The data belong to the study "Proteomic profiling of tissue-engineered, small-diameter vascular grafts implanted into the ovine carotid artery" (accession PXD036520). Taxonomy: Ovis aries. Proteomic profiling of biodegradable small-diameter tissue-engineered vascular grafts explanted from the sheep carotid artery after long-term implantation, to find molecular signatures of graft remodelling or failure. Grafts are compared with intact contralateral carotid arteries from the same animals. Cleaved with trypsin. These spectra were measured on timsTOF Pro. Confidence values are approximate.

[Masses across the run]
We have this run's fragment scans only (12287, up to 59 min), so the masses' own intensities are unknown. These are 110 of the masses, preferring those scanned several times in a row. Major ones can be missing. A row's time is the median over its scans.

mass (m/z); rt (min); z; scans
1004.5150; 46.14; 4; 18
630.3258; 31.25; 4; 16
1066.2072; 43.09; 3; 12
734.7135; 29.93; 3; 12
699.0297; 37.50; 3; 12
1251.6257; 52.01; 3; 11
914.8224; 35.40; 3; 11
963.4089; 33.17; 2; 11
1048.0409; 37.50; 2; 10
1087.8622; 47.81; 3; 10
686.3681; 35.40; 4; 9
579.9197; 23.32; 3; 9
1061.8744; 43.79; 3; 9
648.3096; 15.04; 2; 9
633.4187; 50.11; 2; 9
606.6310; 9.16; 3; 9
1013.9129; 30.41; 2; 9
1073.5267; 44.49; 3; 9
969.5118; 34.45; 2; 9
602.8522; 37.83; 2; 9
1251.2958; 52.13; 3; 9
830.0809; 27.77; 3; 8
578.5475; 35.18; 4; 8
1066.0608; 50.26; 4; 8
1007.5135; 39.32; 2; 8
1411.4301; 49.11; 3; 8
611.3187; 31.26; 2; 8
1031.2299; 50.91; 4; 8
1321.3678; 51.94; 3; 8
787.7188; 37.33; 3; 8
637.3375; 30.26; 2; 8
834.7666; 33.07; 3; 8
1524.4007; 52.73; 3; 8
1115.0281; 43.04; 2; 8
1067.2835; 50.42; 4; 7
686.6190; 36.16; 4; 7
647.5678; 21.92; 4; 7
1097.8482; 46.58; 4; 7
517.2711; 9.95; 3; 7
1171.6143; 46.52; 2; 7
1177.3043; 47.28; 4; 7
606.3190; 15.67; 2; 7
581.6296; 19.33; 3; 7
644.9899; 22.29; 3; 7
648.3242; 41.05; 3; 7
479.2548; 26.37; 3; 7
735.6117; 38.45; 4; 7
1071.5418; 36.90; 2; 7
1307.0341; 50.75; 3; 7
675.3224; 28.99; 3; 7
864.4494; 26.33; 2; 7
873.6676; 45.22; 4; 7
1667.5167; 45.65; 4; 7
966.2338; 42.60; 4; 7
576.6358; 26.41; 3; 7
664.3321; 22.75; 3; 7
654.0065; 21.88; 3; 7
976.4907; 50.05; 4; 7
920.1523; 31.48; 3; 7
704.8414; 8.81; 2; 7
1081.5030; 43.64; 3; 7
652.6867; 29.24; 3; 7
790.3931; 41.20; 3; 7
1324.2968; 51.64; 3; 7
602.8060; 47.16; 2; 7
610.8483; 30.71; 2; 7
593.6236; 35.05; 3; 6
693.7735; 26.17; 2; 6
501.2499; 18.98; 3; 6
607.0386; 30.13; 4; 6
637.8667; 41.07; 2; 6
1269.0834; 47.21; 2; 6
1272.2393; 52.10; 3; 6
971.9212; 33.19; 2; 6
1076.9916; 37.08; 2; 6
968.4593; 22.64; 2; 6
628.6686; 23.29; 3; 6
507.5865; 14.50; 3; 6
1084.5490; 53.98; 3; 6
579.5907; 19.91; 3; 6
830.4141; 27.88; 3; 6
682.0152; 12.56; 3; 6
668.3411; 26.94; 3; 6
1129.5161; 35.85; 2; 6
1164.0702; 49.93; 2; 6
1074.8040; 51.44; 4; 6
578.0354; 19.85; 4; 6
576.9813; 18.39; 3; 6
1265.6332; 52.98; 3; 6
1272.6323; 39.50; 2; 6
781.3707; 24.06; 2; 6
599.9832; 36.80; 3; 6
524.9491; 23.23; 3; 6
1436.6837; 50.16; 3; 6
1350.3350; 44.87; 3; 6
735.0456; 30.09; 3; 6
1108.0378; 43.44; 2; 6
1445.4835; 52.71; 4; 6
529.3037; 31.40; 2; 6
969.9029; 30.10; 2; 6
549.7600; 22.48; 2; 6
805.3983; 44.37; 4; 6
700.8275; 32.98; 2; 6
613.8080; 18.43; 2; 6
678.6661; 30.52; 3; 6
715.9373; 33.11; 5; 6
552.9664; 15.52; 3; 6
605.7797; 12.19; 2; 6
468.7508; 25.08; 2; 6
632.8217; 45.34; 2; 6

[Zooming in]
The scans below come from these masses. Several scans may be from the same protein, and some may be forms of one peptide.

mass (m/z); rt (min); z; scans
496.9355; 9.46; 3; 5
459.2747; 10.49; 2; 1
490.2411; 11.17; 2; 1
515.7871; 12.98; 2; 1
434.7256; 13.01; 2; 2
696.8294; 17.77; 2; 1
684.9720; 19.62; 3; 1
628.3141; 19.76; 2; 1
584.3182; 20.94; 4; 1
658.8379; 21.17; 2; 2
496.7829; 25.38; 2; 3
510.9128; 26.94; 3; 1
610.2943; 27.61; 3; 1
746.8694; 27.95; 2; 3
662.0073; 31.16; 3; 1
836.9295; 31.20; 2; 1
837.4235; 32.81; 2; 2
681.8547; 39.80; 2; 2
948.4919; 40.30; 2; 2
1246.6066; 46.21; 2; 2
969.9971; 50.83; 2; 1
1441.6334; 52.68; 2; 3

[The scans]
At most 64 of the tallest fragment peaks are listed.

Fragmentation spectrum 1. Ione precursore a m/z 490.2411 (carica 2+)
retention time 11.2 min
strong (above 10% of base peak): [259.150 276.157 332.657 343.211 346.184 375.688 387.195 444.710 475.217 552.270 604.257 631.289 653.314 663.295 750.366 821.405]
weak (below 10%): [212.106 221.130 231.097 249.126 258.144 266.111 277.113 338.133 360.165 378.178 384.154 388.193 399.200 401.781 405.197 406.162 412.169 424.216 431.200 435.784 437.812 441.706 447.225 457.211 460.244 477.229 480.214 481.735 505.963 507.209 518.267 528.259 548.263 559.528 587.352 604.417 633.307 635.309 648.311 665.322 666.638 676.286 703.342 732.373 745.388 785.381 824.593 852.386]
Marked peaks:
  276.16 y2
  405.20 y3
  552.27 y4
  653.31 y5
  750.37 y6
  375.69 y6^2
  821.41 y7
  258.14 y2-H2O
  635.31 y5-H2O
  212.11 b3-H2O
  481.74 precursor-NH3^2
  221.13 int. TF-CO
  249.13 int. TF
  406.16 int. FEE
  475.22 int. PTFE
  507.21 int. TFEE
Proposed peptide: GTAPTFEEK, 99%

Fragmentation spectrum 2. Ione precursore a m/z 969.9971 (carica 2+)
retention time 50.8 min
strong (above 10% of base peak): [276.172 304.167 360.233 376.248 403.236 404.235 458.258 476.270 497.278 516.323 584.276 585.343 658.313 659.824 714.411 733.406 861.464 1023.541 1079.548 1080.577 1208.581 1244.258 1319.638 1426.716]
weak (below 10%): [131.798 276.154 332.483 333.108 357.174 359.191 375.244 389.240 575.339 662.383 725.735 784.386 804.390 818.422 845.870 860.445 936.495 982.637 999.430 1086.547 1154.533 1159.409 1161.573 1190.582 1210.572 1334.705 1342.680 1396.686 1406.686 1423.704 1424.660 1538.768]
Marked peaks:
  276.15 y2
  389.24 y3
  476.27 y4
  575.34 y5
  662.38 y6
  1079.55 y10
  1208.58 y11
  818.42 y15^2
  304.17 b2
  403.24 b3
  516.32 b4
  860.45 b7
  458.26 y4-H2O
  804.39 y7-H2O
  1190.58 y11-H2O
  1319.64 y12-NH3
  659.82 y12-H2O^2
  585.34 b5-H2O
  276.17 a2
  375.24 a3
Proposed peptide: [Carbamyl]-FIVLSQEGSLC[Carbamidomethyl]SVSIEK, 90%

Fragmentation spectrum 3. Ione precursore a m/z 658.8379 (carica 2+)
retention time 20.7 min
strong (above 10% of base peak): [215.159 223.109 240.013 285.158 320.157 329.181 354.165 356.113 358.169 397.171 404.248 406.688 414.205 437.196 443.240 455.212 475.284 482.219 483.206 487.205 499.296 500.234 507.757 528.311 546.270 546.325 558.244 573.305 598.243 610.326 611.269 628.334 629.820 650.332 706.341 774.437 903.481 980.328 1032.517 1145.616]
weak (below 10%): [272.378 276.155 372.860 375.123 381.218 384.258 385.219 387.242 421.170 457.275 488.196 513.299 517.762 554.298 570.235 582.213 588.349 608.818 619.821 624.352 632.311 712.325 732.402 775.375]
Marked peaks:
  276.16 y2
  404.25 y3
  475.28 y4
  546.33 y5
  774.44 y7
  903.48 y8
  1032.52 y9
  1145.62 y10
  573.31 y10^2
  285.16 b2
  414.21 b3
  457.28 y4-H2O
  528.31 y5-H2O
  443.24 y8-H2O^2
  507.76 y9-H2O^2
  397.17 b3-NH3
  650.33 precursor-NH3^2
  329.18 int. AKE
  384.26 int. IAAK
  487.21 int. LEED
Proposed peptide: [Carbamyl]-QLEEDIAAKEK, 90%

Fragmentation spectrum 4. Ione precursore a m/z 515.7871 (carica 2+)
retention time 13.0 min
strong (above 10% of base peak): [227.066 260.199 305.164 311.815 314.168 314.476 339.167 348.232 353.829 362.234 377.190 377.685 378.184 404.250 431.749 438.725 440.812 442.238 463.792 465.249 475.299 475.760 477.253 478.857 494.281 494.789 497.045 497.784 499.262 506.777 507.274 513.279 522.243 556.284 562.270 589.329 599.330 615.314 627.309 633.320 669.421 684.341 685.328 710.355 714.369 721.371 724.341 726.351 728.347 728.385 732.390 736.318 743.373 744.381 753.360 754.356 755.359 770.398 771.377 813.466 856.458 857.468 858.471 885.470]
Marked peaks:
  260.20 y2
  404.25 y4
  589.33 y6
  442.24 b3
  556.28 b4
  627.31 b5
  314.17 b5^2
  684.34 b6
  771.38 b7
  305.16 b5-H2O^2
  753.36 b7-H2O
  754.36 b7-NH3
  377.19 b7-H2O^2
  743.37 a7
  506.78 precursor-H2O^2
  507.27 precursor-NH3^2
Proposed peptide: [Carbamyl]-RLENAGSLK, 60%

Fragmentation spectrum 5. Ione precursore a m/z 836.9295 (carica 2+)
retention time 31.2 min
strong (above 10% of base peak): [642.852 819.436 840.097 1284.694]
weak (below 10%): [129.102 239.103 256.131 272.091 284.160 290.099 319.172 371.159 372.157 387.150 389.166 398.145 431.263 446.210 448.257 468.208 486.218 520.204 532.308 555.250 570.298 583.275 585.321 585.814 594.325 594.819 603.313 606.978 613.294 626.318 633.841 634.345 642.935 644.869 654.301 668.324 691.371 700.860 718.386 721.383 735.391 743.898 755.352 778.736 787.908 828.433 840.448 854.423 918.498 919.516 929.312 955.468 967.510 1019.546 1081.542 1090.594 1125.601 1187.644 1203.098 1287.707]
Marked peaks:
  431.26 y4
  532.31 y5
  718.39 y6
  819.44 y7
  918.50 y8
  1019.55 y9
  1090.59 y10
  1187.64 y11
  594.33 y11^2
  1284.69 y12
  642.85 y12^2
  389.17 b4
  486.22 b5
  583.28 b6
  654.30 b7
  755.35 b8
  854.42 b9
  955.47 b10
  129.10 y1-H2O
  585.32 y11-H2O^2
  585.81 y11-NH3^2
  633.84 y12-H2O^2
  634.35 y12-NH3^2
  256.13 b3-H2O
  371.16 b4-H2O
  468.21 b5-H2O
  626.32 a7
  290.10 int. SSD
  387.15 int. SSDP
Proposed peptide: VSSDPPATVTWTLNGK, 99%

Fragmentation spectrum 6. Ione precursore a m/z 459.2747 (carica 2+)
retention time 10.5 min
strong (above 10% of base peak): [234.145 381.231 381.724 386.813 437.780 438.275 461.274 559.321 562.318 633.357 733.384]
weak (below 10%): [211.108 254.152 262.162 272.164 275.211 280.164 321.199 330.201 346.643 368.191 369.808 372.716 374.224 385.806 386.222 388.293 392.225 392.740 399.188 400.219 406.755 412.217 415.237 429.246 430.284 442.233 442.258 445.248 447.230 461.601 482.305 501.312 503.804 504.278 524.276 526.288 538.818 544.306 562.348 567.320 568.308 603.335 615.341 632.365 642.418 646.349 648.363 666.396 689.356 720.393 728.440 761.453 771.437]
Marked peaks:
  234.15 y2
  461.27 y4
  562.32 y5
  633.36 y6
  761.45 y7
  381.23 y7^2
  771.44 b7
  386.22 b7^2
  544.31 y5-H2O
  615.34 y6-H2O
  372.72 y7-NH3^2
  567.32 b5-H2O
  568.31 b5-NH3
  666.40 b6-H2O
  400.22 int. ATQV
  429.25 int. KATQ
Proposed peptide: [Carbamyl]-LKATQVSK, 90%

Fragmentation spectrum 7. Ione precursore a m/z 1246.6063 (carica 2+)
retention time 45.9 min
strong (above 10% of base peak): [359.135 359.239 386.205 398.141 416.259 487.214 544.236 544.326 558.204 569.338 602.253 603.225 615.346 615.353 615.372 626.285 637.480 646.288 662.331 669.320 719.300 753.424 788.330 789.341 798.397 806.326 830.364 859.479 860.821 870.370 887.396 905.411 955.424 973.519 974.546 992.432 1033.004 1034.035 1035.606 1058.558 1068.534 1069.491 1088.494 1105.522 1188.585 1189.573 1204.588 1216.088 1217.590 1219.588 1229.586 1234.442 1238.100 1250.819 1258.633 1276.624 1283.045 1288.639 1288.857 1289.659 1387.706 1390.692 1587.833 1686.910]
Marked peaks:
  359.24 y3
  416.26 y4
  544.33 y5
  615.35 y6
  859.48 y8
  973.52 y9
  1217.59 y11
  1288.64 y12
  1387.71 y13
  1587.83 y15
  1686.91 y16
  487.21 b6
  719.30 b8
  806.33 b9
  905.41 b10
  992.43 b11
  1105.52 b12
  1204.59 b13
  788.33 b9-H2O
  887.40 b10-H2O
  1088.49 b12-NH3
  1238.10 precursor-NH3^2
Proposed peptide: VSN[Deamidated]GAGTMSVSLVADENPFAQGALR, 90%

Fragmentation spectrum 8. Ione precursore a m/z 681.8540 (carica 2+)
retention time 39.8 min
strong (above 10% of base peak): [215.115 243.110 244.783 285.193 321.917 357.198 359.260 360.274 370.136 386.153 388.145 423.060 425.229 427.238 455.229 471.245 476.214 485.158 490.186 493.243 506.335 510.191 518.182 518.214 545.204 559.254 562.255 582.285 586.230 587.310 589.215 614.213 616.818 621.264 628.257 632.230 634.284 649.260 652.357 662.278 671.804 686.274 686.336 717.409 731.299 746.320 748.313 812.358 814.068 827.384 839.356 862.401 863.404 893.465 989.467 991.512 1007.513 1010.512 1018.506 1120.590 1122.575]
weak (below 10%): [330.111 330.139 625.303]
Marked peaks:
  359.26 y3
  506.34 y4
  893.47 y8
  1007.51 y9
  1120.59 y10
  243.11 b3
  587.31 y11-H2O^2
  839.36 b9-H2O
  215.12 a3
  388.15 int. SNDA
Proposed peptide: [Carbamyl]-AGALNSNDAFVLK, 35%

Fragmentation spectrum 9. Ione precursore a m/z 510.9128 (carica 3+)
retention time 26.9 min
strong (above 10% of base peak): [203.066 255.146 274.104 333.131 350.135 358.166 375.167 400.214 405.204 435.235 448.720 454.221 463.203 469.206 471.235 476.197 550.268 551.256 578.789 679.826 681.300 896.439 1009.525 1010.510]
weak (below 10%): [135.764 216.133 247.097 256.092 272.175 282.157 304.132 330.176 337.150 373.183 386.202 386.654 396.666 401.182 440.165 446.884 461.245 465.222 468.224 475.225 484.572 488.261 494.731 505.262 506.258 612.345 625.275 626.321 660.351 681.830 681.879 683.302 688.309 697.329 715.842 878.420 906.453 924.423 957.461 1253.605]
Marked peaks:
  272.18 y2
  435.24 y3
  550.27 y4
  681.30 y5
  405.20 y6^2
  896.44 y7
  448.72 y7^2
  1009.53 y8
  505.26 y8^2
  578.79 y9^2
  679.83 y11^2
  255.15 y2-NH3
  878.42 y7-H2O
  1253.61 y10-H2O
  203.07 int. SD
  216.13 int. SK
  256.09 int. ASD-H2O
  274.10 int. ASD
  350.14 int. SDF
Proposed peptide: TASDFISKMDYPR, 99%

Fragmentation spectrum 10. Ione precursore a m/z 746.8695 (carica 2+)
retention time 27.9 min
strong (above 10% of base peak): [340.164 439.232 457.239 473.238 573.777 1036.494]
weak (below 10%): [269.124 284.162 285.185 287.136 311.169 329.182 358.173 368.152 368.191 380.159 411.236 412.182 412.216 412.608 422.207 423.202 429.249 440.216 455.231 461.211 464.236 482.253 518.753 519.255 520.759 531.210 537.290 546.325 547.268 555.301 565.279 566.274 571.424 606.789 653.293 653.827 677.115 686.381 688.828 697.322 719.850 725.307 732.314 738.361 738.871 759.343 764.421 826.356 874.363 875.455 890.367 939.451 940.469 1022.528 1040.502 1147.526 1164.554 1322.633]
Marked peaks:
  464.24 y3
  565.28 y4
  725.31 y5
  826.36 y6
  939.45 y7
  1036.49 y8
  518.75 y8^2
  1164.55 y9
  1322.63 y11
  697.32 y12^2
  329.18 b4
  457.24 b5
  547.27 y4-H2O
  461.21 y7-H2O^2
  1147.53 y9-NH3
  573.78 y9-H2O^2
  653.29 y11-NH3^2
  688.83 y12-NH3^2
  311.17 b4-H2O
  439.23 b5-H2O
  440.22 b5-NH3
  738.36 precursor-NH3^2
  269.12 int. GTQ-H2O
  287.14 int. GTQ
  358.17 int. AGTQ
Proposed peptide: VAGTQPITC[Carbamidomethyl]TWMK, 99%

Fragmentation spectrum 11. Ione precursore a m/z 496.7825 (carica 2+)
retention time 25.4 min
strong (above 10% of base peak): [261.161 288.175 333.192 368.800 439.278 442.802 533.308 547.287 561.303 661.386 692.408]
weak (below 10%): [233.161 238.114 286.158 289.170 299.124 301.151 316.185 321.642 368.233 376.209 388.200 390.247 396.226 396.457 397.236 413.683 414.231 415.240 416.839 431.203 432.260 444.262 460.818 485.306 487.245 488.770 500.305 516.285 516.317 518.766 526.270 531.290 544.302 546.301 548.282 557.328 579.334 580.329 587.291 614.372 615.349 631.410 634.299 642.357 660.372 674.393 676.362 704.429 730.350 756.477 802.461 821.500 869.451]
Marked peaks:
  333.19 y2
  432.26 y3
  579.33 y4
  692.41 y5
  301.15 b3
  414.23 b4
  561.30 b5
  660.37 b6
  415.24 y3-NH3
  396.23 b4-H2O
  642.36 b6-H2O
  533.31 a5
Proposed peptide: DGKIFVWK, 95%

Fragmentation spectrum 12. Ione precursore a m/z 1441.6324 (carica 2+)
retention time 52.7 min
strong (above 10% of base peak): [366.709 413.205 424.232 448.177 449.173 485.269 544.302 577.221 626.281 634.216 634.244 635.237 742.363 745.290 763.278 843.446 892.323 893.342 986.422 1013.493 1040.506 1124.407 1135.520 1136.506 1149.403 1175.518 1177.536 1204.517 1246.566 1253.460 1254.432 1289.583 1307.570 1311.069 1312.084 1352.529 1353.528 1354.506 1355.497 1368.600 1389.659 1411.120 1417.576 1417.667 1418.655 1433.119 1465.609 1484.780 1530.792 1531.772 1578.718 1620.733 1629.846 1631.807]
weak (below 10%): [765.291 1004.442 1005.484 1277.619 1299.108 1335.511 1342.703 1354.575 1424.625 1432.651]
Marked peaks:
  448.18 y5
  577.22 y6
  634.24 y7
  763.28 y8
  892.32 y9
  1124.41 y11
  1253.46 y12
  1352.53 y13
  1465.61 y14
  1578.72 y15
  485.27 b5
  742.36 b8
  1175.52 b12
  1417.67 b14
  1629.85 b16
  986.42 b10-NH3
  1432.65 precursor-H2O^2
  1433.12 precursor-NH3^2
  1353.53 y13+i
Proposed peptide: AVNSLGEATC[Carbamidomethyl]TAELIVETMEEGEGEGGE, 90%

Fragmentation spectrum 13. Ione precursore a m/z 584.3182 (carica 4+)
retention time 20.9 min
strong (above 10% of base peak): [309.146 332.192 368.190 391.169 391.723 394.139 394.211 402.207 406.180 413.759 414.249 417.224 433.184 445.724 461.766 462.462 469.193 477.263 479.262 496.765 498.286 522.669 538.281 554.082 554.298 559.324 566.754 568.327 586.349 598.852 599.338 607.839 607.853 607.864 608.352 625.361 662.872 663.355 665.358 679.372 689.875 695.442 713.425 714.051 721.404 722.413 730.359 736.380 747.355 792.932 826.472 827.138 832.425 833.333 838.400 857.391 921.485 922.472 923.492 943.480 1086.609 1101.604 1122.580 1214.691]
Marked peaks:
  332.19 y3
  713.43 y7
  413.76 y8^2
  559.32 y11^2
  1214.69 y12
  607.85 y12^2
  792.93 y16^2
  554.30 b6
  921.49 b10
  496.77 b11^2
  598.85 y12-H2O^2
  599.34 y12-NH3^2
  662.87 y13-H2O^2
  663.36 y13-NH3^2
  608.35 y12^2+i
Proposed peptide: AAEGPKPVGNAQPSGFLKPVGNAK, 90%

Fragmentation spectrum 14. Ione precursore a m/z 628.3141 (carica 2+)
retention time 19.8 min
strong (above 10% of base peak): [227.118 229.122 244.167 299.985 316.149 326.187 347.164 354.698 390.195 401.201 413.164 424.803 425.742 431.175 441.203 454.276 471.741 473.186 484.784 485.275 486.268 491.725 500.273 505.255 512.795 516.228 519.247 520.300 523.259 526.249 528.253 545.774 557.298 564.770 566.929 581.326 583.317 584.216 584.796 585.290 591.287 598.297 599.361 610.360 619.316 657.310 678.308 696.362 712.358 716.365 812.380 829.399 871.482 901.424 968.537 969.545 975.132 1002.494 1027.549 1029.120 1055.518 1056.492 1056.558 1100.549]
Marked peaks:
  227.12 y2
  326.19 y3
  454.28 y4
  583.32 y5
  712.36 y6
  1055.52 y9
  528.25 y9^2
  584.80 y10^2
  316.15 b3
  431.18 b4
  1100.55 b10
  519.25 y9-H2O^2
  413.16 b4-H2O
  526.25 b5-H2O
  619.32 precursor-H2O^2
  473.19 int. DDLE
  500.27 int. LEEK
Proposed peptide: SIDDLEEKVAH, 99%

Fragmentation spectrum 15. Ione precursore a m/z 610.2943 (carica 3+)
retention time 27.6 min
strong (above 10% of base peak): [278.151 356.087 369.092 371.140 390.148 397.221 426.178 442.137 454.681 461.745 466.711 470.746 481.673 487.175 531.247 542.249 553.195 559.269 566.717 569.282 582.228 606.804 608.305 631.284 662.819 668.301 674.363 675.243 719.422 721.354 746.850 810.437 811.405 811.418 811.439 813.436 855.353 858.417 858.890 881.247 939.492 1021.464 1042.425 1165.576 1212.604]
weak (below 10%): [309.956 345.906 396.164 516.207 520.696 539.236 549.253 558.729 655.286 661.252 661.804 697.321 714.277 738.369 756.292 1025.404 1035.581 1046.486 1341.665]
Marked peaks:
  278.15 y2
  674.36 y5
  811.42 y6
  939.49 y7
  1212.60 y9
  606.80 y9^2
  721.35 y11^2
  371.14 b3-NH3
  397.22 int. PWL
  539.24 int. C[Carbamidomethyl]LQH
  549.25 int. QHPW
Proposed peptide: LNC[Carbamidomethyl]TQC[Carbamidomethyl]LQHPWLMK, 90%

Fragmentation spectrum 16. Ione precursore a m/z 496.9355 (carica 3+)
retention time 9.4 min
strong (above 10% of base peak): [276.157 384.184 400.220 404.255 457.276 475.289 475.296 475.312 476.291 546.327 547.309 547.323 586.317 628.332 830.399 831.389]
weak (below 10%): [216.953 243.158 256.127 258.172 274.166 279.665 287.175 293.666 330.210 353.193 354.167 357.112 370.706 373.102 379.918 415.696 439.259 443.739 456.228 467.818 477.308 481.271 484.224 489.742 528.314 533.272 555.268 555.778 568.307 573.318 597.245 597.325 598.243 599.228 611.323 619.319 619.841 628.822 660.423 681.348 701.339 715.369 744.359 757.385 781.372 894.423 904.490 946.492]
Compared with scan 3, this peptide measures about 172.12 Da heavier. The peaks in common include scan 3's y2, y3, y4 and y5. Moved by the same mass: scan 3's b2 to 457.28 (b4 here), b3 to 586.32 (b5 here).
Marked peaks:
  276.16 y2
  404.26 y3
  475.29 y4
  546.33 y5
  330.21 y6^2
  457.28 b4
  586.32 b5
  293.67 b5^2
  715.37 b6
  830.40 b7
  415.70 b7^2
  528.31 y5-H2O
  628.33 y11-H2O^2
  628.82 y11-NH3^2
  439.26 b4-H2O
  568.31 b5-H2O
  400.22 int. AAKE
Proposed peptide: SKQLEEDIAAKEK, 99%

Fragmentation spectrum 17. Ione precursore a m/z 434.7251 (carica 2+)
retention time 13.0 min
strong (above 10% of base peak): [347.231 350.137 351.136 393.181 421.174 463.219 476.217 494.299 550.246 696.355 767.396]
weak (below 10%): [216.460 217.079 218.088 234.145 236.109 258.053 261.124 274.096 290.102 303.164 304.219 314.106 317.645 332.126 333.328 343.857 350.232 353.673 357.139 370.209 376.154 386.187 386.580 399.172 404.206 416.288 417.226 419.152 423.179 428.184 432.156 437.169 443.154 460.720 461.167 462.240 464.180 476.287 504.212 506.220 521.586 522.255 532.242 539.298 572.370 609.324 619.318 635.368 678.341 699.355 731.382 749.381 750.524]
Marked peaks:
  234.15 y2
  347.23 y3
  494.30 y4
  609.32 y5
  696.36 y6
  767.40 y7
  476.29 y4-H2O
  678.34 y6-H2O
  749.38 y7-H2O
  357.14 b4-H2O
  504.21 b5-H2O
  332.13 int. SDF-H2O
  350.14 int. SDF
  421.17 int. ASDF
  463.22 int. SDFI
Proposed peptide: TASDFISK, 99%

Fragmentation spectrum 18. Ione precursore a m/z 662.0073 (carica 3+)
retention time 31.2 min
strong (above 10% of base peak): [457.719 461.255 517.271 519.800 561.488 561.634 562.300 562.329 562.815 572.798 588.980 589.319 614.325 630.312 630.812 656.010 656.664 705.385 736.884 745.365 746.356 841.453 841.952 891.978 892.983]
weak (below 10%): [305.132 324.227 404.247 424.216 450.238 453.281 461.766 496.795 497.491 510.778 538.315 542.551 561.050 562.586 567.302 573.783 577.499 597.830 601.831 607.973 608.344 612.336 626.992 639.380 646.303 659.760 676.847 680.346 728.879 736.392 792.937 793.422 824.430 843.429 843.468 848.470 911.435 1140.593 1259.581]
Marked peaks:
  517.27 y4
  614.33 y5
  745.37 y6
  572.80 y10^2
  1259.58 y11
  630.31 y11^2
  736.39 y13^2
  792.94 y14^2
  841.45 y15^2
  891.98 y16^2
  1140.59 b11
  608.34 b6-H2O
  676.85 b13-H2O^2
  656.01 precursor-H2O^3
  324.23 int. PIL
  630.81 y11^2+i
  841.95 y15^2+i
Proposed peptide: SNTPILVDGKDVMPEVNR, 99%

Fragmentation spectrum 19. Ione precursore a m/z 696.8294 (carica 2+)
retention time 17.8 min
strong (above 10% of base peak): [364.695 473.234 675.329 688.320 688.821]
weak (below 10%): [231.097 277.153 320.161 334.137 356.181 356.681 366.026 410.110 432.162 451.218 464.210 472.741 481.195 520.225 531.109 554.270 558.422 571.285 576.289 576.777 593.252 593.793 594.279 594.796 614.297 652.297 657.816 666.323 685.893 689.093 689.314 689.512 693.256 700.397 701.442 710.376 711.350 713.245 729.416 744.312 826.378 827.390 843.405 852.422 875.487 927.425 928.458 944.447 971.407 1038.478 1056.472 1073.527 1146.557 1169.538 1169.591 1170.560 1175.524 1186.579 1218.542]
Marked peaks:
  364.70 y6^2
  843.41 y7
  944.45 y8
  1186.58 y10
  593.79 y10^2
  320.16 b2
  1218.54 b10
  614.30 y5-NH3
  710.38 y6-H2O
  711.35 y6-NH3
  356.18 y6-NH3^2
  826.38 y7-NH3
  927.43 y8-NH3
  464.21 y8-NH3^2
  1056.47 y9-NH3
  1169.54 y10-NH3
  744.31 b6-H2O
  688.32 precursor-NH3^2
  231.10 int. ET
  554.27 int. PANRD
  688.82 precursor-NH3^2+i
Proposed peptide: [Carbamyl]-YIETDPANRDR, 85%

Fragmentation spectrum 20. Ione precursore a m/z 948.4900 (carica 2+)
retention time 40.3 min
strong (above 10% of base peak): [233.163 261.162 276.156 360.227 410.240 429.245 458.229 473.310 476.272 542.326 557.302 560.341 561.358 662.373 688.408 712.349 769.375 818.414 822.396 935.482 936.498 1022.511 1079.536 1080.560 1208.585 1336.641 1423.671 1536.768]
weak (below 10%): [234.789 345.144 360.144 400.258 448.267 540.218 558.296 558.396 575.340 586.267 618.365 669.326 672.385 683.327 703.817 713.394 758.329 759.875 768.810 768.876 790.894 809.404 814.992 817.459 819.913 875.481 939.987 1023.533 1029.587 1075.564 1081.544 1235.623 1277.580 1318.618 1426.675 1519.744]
Against scan 2, this peptide measures about 43.01 Da lighter. Shared peaks include that scan's y2, y4, y5, y6, y10, y11 and y15^2. Moved by the same mass: scan 2's b3 to 360.23, b4 to 473.31.
Marked peaks:
  276.16 y2
  476.27 y4
  575.34 y5
  662.37 y6
  822.40 y7
  935.48 y8
  1022.51 y9
  1079.54 y10
  1208.59 y11
  1336.64 y12
  1423.67 y13
  712.35 y13^2
  1536.77 y14
  768.88 y14^2
  818.41 y15^2
  261.16 b2
  360.23 b3
  473.31 b4
  560.34 b5
  688.41 b6
  817.46 b7
  1318.62 y12-H2O
  703.82 y13-NH3^2
  1519.74 y14-NH3
  759.88 y14-H2O^2
  809.40 y15-H2O^2
  542.33 b5-H2O
  233.16 a2
  939.99 precursor-NH3^2
Proposed peptide: FIVLSQEGSLC[Carbamidomethyl]SVSIEK, 99%

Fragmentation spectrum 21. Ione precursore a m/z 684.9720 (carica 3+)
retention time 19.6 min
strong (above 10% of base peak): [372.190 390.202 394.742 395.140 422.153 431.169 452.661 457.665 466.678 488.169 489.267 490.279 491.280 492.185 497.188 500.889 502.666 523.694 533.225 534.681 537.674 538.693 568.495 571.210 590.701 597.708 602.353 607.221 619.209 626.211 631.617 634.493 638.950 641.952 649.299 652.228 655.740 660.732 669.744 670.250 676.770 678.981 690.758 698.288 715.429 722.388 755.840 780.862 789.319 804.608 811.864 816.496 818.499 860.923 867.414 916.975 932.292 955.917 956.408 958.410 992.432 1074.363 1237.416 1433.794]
Marked peaks:
  390.20 y3
  489.27 y4
  602.35 y5
  715.43 y6
  816.50 y7
  490.28 y8^2
  811.86 y13^2
  955.92 y15^2
  431.17 b4
  457.67 b8^2
  1074.36 b9
  537.67 b9^2
  1237.42 b10
  619.21 b10^2
  669.74 b11^2
  372.19 y3-H2O
  660.73 b11-H2O^2
  670.25 b11^2+i
Proposed peptide: AAC[Carbamidomethyl]QEHC[Carbamidomethyl]GC[Carbamidomethyl]YTLLVENK, 99%

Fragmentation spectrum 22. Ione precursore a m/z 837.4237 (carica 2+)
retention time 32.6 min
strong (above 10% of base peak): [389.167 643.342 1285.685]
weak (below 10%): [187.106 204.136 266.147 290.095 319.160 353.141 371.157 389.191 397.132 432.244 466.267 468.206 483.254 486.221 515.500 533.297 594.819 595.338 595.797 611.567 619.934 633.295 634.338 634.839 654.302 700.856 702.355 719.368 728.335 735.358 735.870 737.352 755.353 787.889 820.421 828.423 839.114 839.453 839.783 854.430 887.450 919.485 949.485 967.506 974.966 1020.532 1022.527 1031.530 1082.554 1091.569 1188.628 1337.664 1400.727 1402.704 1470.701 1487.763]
Relative to scan 5, this peptide measures about 0.99 Da heavier. The peaks in common include that scan's b4, b5, b7, b8 and b9. Shifted by that mass: that scan's y4 to 432.24, y5 to 533.30, y6 to 719.37, y7 to 820.42, y8 to 919.49.
Marked peaks:
  204.14 y2
  319.16 y3
  432.24 y4
  533.30 y5
  719.37 y6
  820.42 y7
  919.49 y8
  1020.53 y9
  1091.57 y10
  1188.63 y11
  594.82 y11^2
  1285.69 y12
  643.34 y12^2
  1400.73 y13
  700.86 y13^2
  1487.76 y14
  787.89 y15^2
  187.11 b2
  389.17 b4
  486.22 b5
  654.30 b7
  755.35 b8
  854.43 b9
  1470.70 b14
  702.36 y6-NH3
  634.34 y12-H2O^2
  634.84 y12-NH3^2
  735.36 y14-H2O^2
  735.87 y14-NH3^2
  371.16 b4-H2O
  468.21 b5-H2O
  737.35 b8-H2O
  1337.66 b13-H2O
  828.42 precursor-H2O^2
  266.15 int. PPA
  466.27 int. PPATV
Proposed peptide: VSSDPPATVTWTLN[Deamidated]GK, 99%

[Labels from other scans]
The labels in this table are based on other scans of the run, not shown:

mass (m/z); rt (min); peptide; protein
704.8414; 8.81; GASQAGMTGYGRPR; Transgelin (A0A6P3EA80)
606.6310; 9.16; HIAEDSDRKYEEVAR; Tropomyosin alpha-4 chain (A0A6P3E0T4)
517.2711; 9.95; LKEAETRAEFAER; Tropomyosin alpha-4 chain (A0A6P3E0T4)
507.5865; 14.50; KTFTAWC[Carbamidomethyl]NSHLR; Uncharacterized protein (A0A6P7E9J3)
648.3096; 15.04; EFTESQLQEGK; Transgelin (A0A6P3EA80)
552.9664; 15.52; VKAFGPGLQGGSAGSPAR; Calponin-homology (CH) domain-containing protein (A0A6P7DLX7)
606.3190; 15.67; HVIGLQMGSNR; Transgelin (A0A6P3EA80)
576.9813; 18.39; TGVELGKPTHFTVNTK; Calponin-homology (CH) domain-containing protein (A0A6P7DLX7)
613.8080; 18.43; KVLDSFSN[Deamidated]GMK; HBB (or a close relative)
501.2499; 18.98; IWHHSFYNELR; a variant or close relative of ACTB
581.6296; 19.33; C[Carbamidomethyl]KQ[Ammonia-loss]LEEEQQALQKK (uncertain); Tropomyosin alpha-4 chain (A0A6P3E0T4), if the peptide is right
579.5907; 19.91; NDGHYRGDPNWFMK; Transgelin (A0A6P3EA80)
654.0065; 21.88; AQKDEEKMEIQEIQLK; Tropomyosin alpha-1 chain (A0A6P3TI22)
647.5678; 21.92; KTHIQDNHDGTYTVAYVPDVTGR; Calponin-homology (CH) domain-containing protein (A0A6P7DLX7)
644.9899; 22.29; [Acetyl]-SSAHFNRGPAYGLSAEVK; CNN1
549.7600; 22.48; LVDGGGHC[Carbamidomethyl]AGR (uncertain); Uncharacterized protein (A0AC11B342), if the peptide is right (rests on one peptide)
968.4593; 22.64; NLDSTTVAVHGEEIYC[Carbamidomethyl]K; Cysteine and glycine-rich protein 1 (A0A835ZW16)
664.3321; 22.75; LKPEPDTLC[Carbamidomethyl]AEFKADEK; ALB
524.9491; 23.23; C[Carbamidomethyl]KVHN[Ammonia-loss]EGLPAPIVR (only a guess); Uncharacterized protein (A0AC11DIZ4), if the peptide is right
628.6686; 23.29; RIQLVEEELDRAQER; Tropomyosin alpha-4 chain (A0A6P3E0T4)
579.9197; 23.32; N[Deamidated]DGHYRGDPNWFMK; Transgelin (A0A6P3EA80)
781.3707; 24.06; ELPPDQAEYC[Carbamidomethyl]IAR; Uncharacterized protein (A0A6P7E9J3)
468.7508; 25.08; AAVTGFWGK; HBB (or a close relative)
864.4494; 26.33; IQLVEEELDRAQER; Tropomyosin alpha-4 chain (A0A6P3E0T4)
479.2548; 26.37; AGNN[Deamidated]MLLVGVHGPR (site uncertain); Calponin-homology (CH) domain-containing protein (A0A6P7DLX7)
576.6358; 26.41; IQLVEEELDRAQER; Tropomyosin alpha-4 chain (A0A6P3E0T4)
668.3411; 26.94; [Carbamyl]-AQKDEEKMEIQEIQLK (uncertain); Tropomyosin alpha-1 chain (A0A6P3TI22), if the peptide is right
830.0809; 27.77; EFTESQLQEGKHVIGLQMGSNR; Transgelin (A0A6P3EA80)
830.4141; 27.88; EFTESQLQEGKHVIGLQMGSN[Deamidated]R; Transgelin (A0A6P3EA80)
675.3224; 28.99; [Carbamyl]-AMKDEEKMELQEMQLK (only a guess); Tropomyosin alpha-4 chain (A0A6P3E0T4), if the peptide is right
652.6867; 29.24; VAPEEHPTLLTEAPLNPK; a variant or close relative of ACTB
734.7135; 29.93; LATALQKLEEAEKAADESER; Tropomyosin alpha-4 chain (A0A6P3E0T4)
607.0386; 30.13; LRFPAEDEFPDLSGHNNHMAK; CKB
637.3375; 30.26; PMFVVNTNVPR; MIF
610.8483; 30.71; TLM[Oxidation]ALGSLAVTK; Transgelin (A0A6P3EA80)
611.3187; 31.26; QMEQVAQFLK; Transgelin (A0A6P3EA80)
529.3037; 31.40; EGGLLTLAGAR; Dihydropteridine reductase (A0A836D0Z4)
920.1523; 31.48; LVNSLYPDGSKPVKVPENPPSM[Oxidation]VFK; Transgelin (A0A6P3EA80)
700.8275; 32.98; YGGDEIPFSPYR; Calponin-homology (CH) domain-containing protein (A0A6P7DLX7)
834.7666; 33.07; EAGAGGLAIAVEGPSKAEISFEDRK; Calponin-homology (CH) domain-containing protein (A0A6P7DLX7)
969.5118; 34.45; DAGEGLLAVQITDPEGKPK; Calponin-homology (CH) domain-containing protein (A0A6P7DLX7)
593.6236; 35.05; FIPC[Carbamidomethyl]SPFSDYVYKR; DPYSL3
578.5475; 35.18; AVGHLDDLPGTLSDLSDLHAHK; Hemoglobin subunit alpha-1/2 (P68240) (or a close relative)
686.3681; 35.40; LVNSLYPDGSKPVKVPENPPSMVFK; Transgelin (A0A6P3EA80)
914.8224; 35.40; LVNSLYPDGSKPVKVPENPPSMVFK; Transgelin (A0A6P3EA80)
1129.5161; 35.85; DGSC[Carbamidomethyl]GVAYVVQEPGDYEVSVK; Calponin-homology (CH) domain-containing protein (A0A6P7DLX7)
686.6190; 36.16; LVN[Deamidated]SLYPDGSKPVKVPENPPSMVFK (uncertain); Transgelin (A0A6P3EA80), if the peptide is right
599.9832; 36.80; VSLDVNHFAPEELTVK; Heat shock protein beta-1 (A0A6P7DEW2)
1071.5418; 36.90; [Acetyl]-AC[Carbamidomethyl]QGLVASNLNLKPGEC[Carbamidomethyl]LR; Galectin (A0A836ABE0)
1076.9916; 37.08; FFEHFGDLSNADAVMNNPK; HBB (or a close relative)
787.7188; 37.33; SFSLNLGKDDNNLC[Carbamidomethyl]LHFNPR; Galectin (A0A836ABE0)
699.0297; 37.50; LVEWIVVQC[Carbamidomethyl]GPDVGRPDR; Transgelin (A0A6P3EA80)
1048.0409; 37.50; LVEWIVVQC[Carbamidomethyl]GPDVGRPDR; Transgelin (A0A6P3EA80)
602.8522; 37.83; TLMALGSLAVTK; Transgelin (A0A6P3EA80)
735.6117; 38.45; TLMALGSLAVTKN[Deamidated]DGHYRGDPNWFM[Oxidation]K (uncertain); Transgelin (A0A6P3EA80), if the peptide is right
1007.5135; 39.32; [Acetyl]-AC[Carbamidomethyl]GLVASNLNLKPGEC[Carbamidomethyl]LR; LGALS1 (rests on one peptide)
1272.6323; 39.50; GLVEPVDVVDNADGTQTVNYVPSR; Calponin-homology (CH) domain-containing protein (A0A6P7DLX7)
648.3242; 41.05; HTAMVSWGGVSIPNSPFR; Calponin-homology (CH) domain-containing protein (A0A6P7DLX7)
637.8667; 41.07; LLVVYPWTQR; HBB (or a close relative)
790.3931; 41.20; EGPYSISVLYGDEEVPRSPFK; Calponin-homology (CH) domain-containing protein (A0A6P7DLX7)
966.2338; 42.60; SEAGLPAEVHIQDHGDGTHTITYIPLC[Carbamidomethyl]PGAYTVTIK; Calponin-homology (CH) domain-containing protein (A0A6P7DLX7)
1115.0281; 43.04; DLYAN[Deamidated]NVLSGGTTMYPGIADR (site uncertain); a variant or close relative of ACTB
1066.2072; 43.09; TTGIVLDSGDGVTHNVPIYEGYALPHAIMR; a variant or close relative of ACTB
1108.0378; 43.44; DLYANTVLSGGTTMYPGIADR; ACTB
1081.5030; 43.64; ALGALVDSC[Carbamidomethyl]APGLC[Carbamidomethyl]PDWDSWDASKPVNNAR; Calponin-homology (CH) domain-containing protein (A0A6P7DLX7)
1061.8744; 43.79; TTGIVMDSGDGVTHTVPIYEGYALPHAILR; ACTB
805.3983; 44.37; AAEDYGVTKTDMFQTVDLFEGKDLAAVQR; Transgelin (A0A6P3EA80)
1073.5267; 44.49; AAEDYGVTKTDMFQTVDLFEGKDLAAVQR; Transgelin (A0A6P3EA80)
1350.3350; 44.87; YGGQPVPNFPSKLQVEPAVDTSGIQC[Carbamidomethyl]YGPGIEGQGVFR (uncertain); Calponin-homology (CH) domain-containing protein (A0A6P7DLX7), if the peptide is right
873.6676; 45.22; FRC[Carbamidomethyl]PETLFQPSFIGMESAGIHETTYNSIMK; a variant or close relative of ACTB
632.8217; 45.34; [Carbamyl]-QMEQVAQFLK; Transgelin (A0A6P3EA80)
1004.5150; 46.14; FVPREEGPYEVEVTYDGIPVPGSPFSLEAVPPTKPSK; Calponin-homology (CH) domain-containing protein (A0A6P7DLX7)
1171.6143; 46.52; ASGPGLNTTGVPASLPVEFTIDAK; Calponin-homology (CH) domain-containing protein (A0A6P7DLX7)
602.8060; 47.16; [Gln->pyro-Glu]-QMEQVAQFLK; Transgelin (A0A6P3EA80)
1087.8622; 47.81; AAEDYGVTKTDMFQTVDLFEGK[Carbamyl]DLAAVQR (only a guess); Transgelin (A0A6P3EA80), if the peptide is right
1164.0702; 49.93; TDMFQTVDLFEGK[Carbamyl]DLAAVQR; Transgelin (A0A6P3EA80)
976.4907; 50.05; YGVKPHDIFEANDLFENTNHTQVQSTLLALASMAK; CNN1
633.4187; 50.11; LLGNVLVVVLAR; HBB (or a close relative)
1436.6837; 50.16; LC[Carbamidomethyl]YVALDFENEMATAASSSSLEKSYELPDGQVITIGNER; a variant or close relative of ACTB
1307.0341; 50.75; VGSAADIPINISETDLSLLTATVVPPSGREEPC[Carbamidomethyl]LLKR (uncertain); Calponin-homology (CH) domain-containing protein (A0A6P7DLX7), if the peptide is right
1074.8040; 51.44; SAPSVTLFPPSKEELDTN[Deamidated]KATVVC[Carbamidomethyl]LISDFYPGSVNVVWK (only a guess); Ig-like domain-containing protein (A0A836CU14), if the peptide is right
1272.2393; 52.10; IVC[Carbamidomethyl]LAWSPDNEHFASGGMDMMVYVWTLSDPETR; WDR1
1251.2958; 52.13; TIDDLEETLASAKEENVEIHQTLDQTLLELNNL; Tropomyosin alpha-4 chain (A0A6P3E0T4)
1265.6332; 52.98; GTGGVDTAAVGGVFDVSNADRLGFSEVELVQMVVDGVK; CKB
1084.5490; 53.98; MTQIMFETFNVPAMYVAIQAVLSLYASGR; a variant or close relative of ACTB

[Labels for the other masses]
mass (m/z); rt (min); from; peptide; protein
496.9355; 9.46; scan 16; SKQLEEDIAAKEK; TPM1
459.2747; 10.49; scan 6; [Carbamyl]-LKATQVSK; GSN of Bos taurus, a contaminant
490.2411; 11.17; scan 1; GTAPTFEEK; Myosin light chain kinase, smooth muscle (A0A836AQA7)
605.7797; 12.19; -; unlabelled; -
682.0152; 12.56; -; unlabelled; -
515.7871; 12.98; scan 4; [Carbamyl]-RLENAGSLK (uncertain); Myosin light chain kinase, smooth muscle (A0A836AQA7), if the peptide is right
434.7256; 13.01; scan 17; TASDFISK; GSN of Bos taurus, a contaminant
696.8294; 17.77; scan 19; [Carbamyl]-YIETDPANRDR; GSN of Bos taurus, a contaminant
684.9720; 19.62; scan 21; AAC[Carbamidomethyl]QEHC[Carbamidomethyl]GC[Carbamidomethyl]YTLLVENK; Myosin light chain kinase, smooth muscle (A0A836AQA7)
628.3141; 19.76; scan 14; SIDDLEEKVAH; TPM1
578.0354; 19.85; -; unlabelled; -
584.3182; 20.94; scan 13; AAEGPKPVGNAQPSGFLKPVGNAK; Myosin light chain kinase, smooth muscle (A0A836AQA7)
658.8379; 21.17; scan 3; [Carbamyl]-QLEEDIAAKEK; TPM1
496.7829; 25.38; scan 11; DGKIFVWK; GSN of Bos taurus, a contaminant
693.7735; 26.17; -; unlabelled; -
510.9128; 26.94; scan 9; TASDFISKMDYPR; GSN of Bos taurus, a contaminant
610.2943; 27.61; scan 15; LNC[Carbamidomethyl]TQC[Carbamidomethyl]LQHPWLMK; Myosin light chain kinase, smooth muscle (A0A836AQA7)
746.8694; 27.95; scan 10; VAGTQPITC[Carbamidomethyl]TWMK; Myosin light chain kinase, smooth muscle (A0A836AQA7)
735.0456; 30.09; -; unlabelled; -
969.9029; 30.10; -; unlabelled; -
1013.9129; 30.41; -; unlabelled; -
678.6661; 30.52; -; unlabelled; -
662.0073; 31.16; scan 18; SNTPILVDGKDVMPEVNR; GPI
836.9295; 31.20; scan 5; VSSDPPATVTWTLNGK; Myosin light chain kinase, smooth muscle (A0A836AQA7)
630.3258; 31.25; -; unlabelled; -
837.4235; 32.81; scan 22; VSSDPPATVTWTLN[Deamidated]GK; Myosin light chain kinase, smooth muscle (A0A836AQA7)
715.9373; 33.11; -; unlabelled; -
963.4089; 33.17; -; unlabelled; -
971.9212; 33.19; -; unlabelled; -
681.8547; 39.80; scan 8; [Carbamyl]-AGALNSNDAFVLK (only a guess); GSN of Bos taurus, a contaminant, if the peptide is right
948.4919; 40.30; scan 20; FIVLSQEGSLC[Carbamidomethyl]SVSIEK; Myosin light chain kinase, smooth muscle (A0A836AQA7)
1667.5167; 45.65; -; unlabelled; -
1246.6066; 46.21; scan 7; VSN[Deamidated]GAGTMSVSLVADENPFAQGALR; GSN of Bos taurus, a contaminant
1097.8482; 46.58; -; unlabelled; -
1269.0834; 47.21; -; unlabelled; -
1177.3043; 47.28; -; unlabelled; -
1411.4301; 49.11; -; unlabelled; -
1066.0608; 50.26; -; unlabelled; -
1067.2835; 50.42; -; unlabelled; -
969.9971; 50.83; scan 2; [Carbamyl]-FIVLSQEGSLC[Carbamidomethyl]SVSIEK; Myosin light chain kinase, smooth muscle (A0A836AQA7)
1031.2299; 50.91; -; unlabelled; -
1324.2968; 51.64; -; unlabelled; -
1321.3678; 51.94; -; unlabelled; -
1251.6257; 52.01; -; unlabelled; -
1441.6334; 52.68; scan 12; AVNSLGEATC[Carbamidomethyl]TAELIVETMEEGEGEGGE; Myosin light chain kinase, smooth muscle (A0A836AQA7)
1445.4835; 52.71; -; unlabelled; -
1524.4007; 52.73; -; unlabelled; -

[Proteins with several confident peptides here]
- Scans 1, 2, 5, 10, 12, 13, 15, 20, 21 and 22: 8 peptides of Myosin light chain kinase, smooth muscle (JEQ12_001429, A0A836AQA7). These scans cover residues 1082-1105, 1338-1346, 1364-1379, 1386-1402, 1506-1518, 1544-1560, 1954-1967 and 2130-2157 of its 2162 residues. Scan 4 may belong here too.
- Scans 3, 14 and 16: 3 peptides of Tropomyosin 1 (TPM1, A0AC11BAQ7). These scans cover residues 36-48 and 294-304 of its 326 residues.
- Scans 6, 7, 9, 11, 17 and 19: 6 peptides of Gelsolin (GSN, Q3SX14, Bos taurus), a common contaminant. These scans cover residues 187-194, 252-276, 288-295, 310-322 and 679-689 of its 731 residues. Scan 8 may belong here too.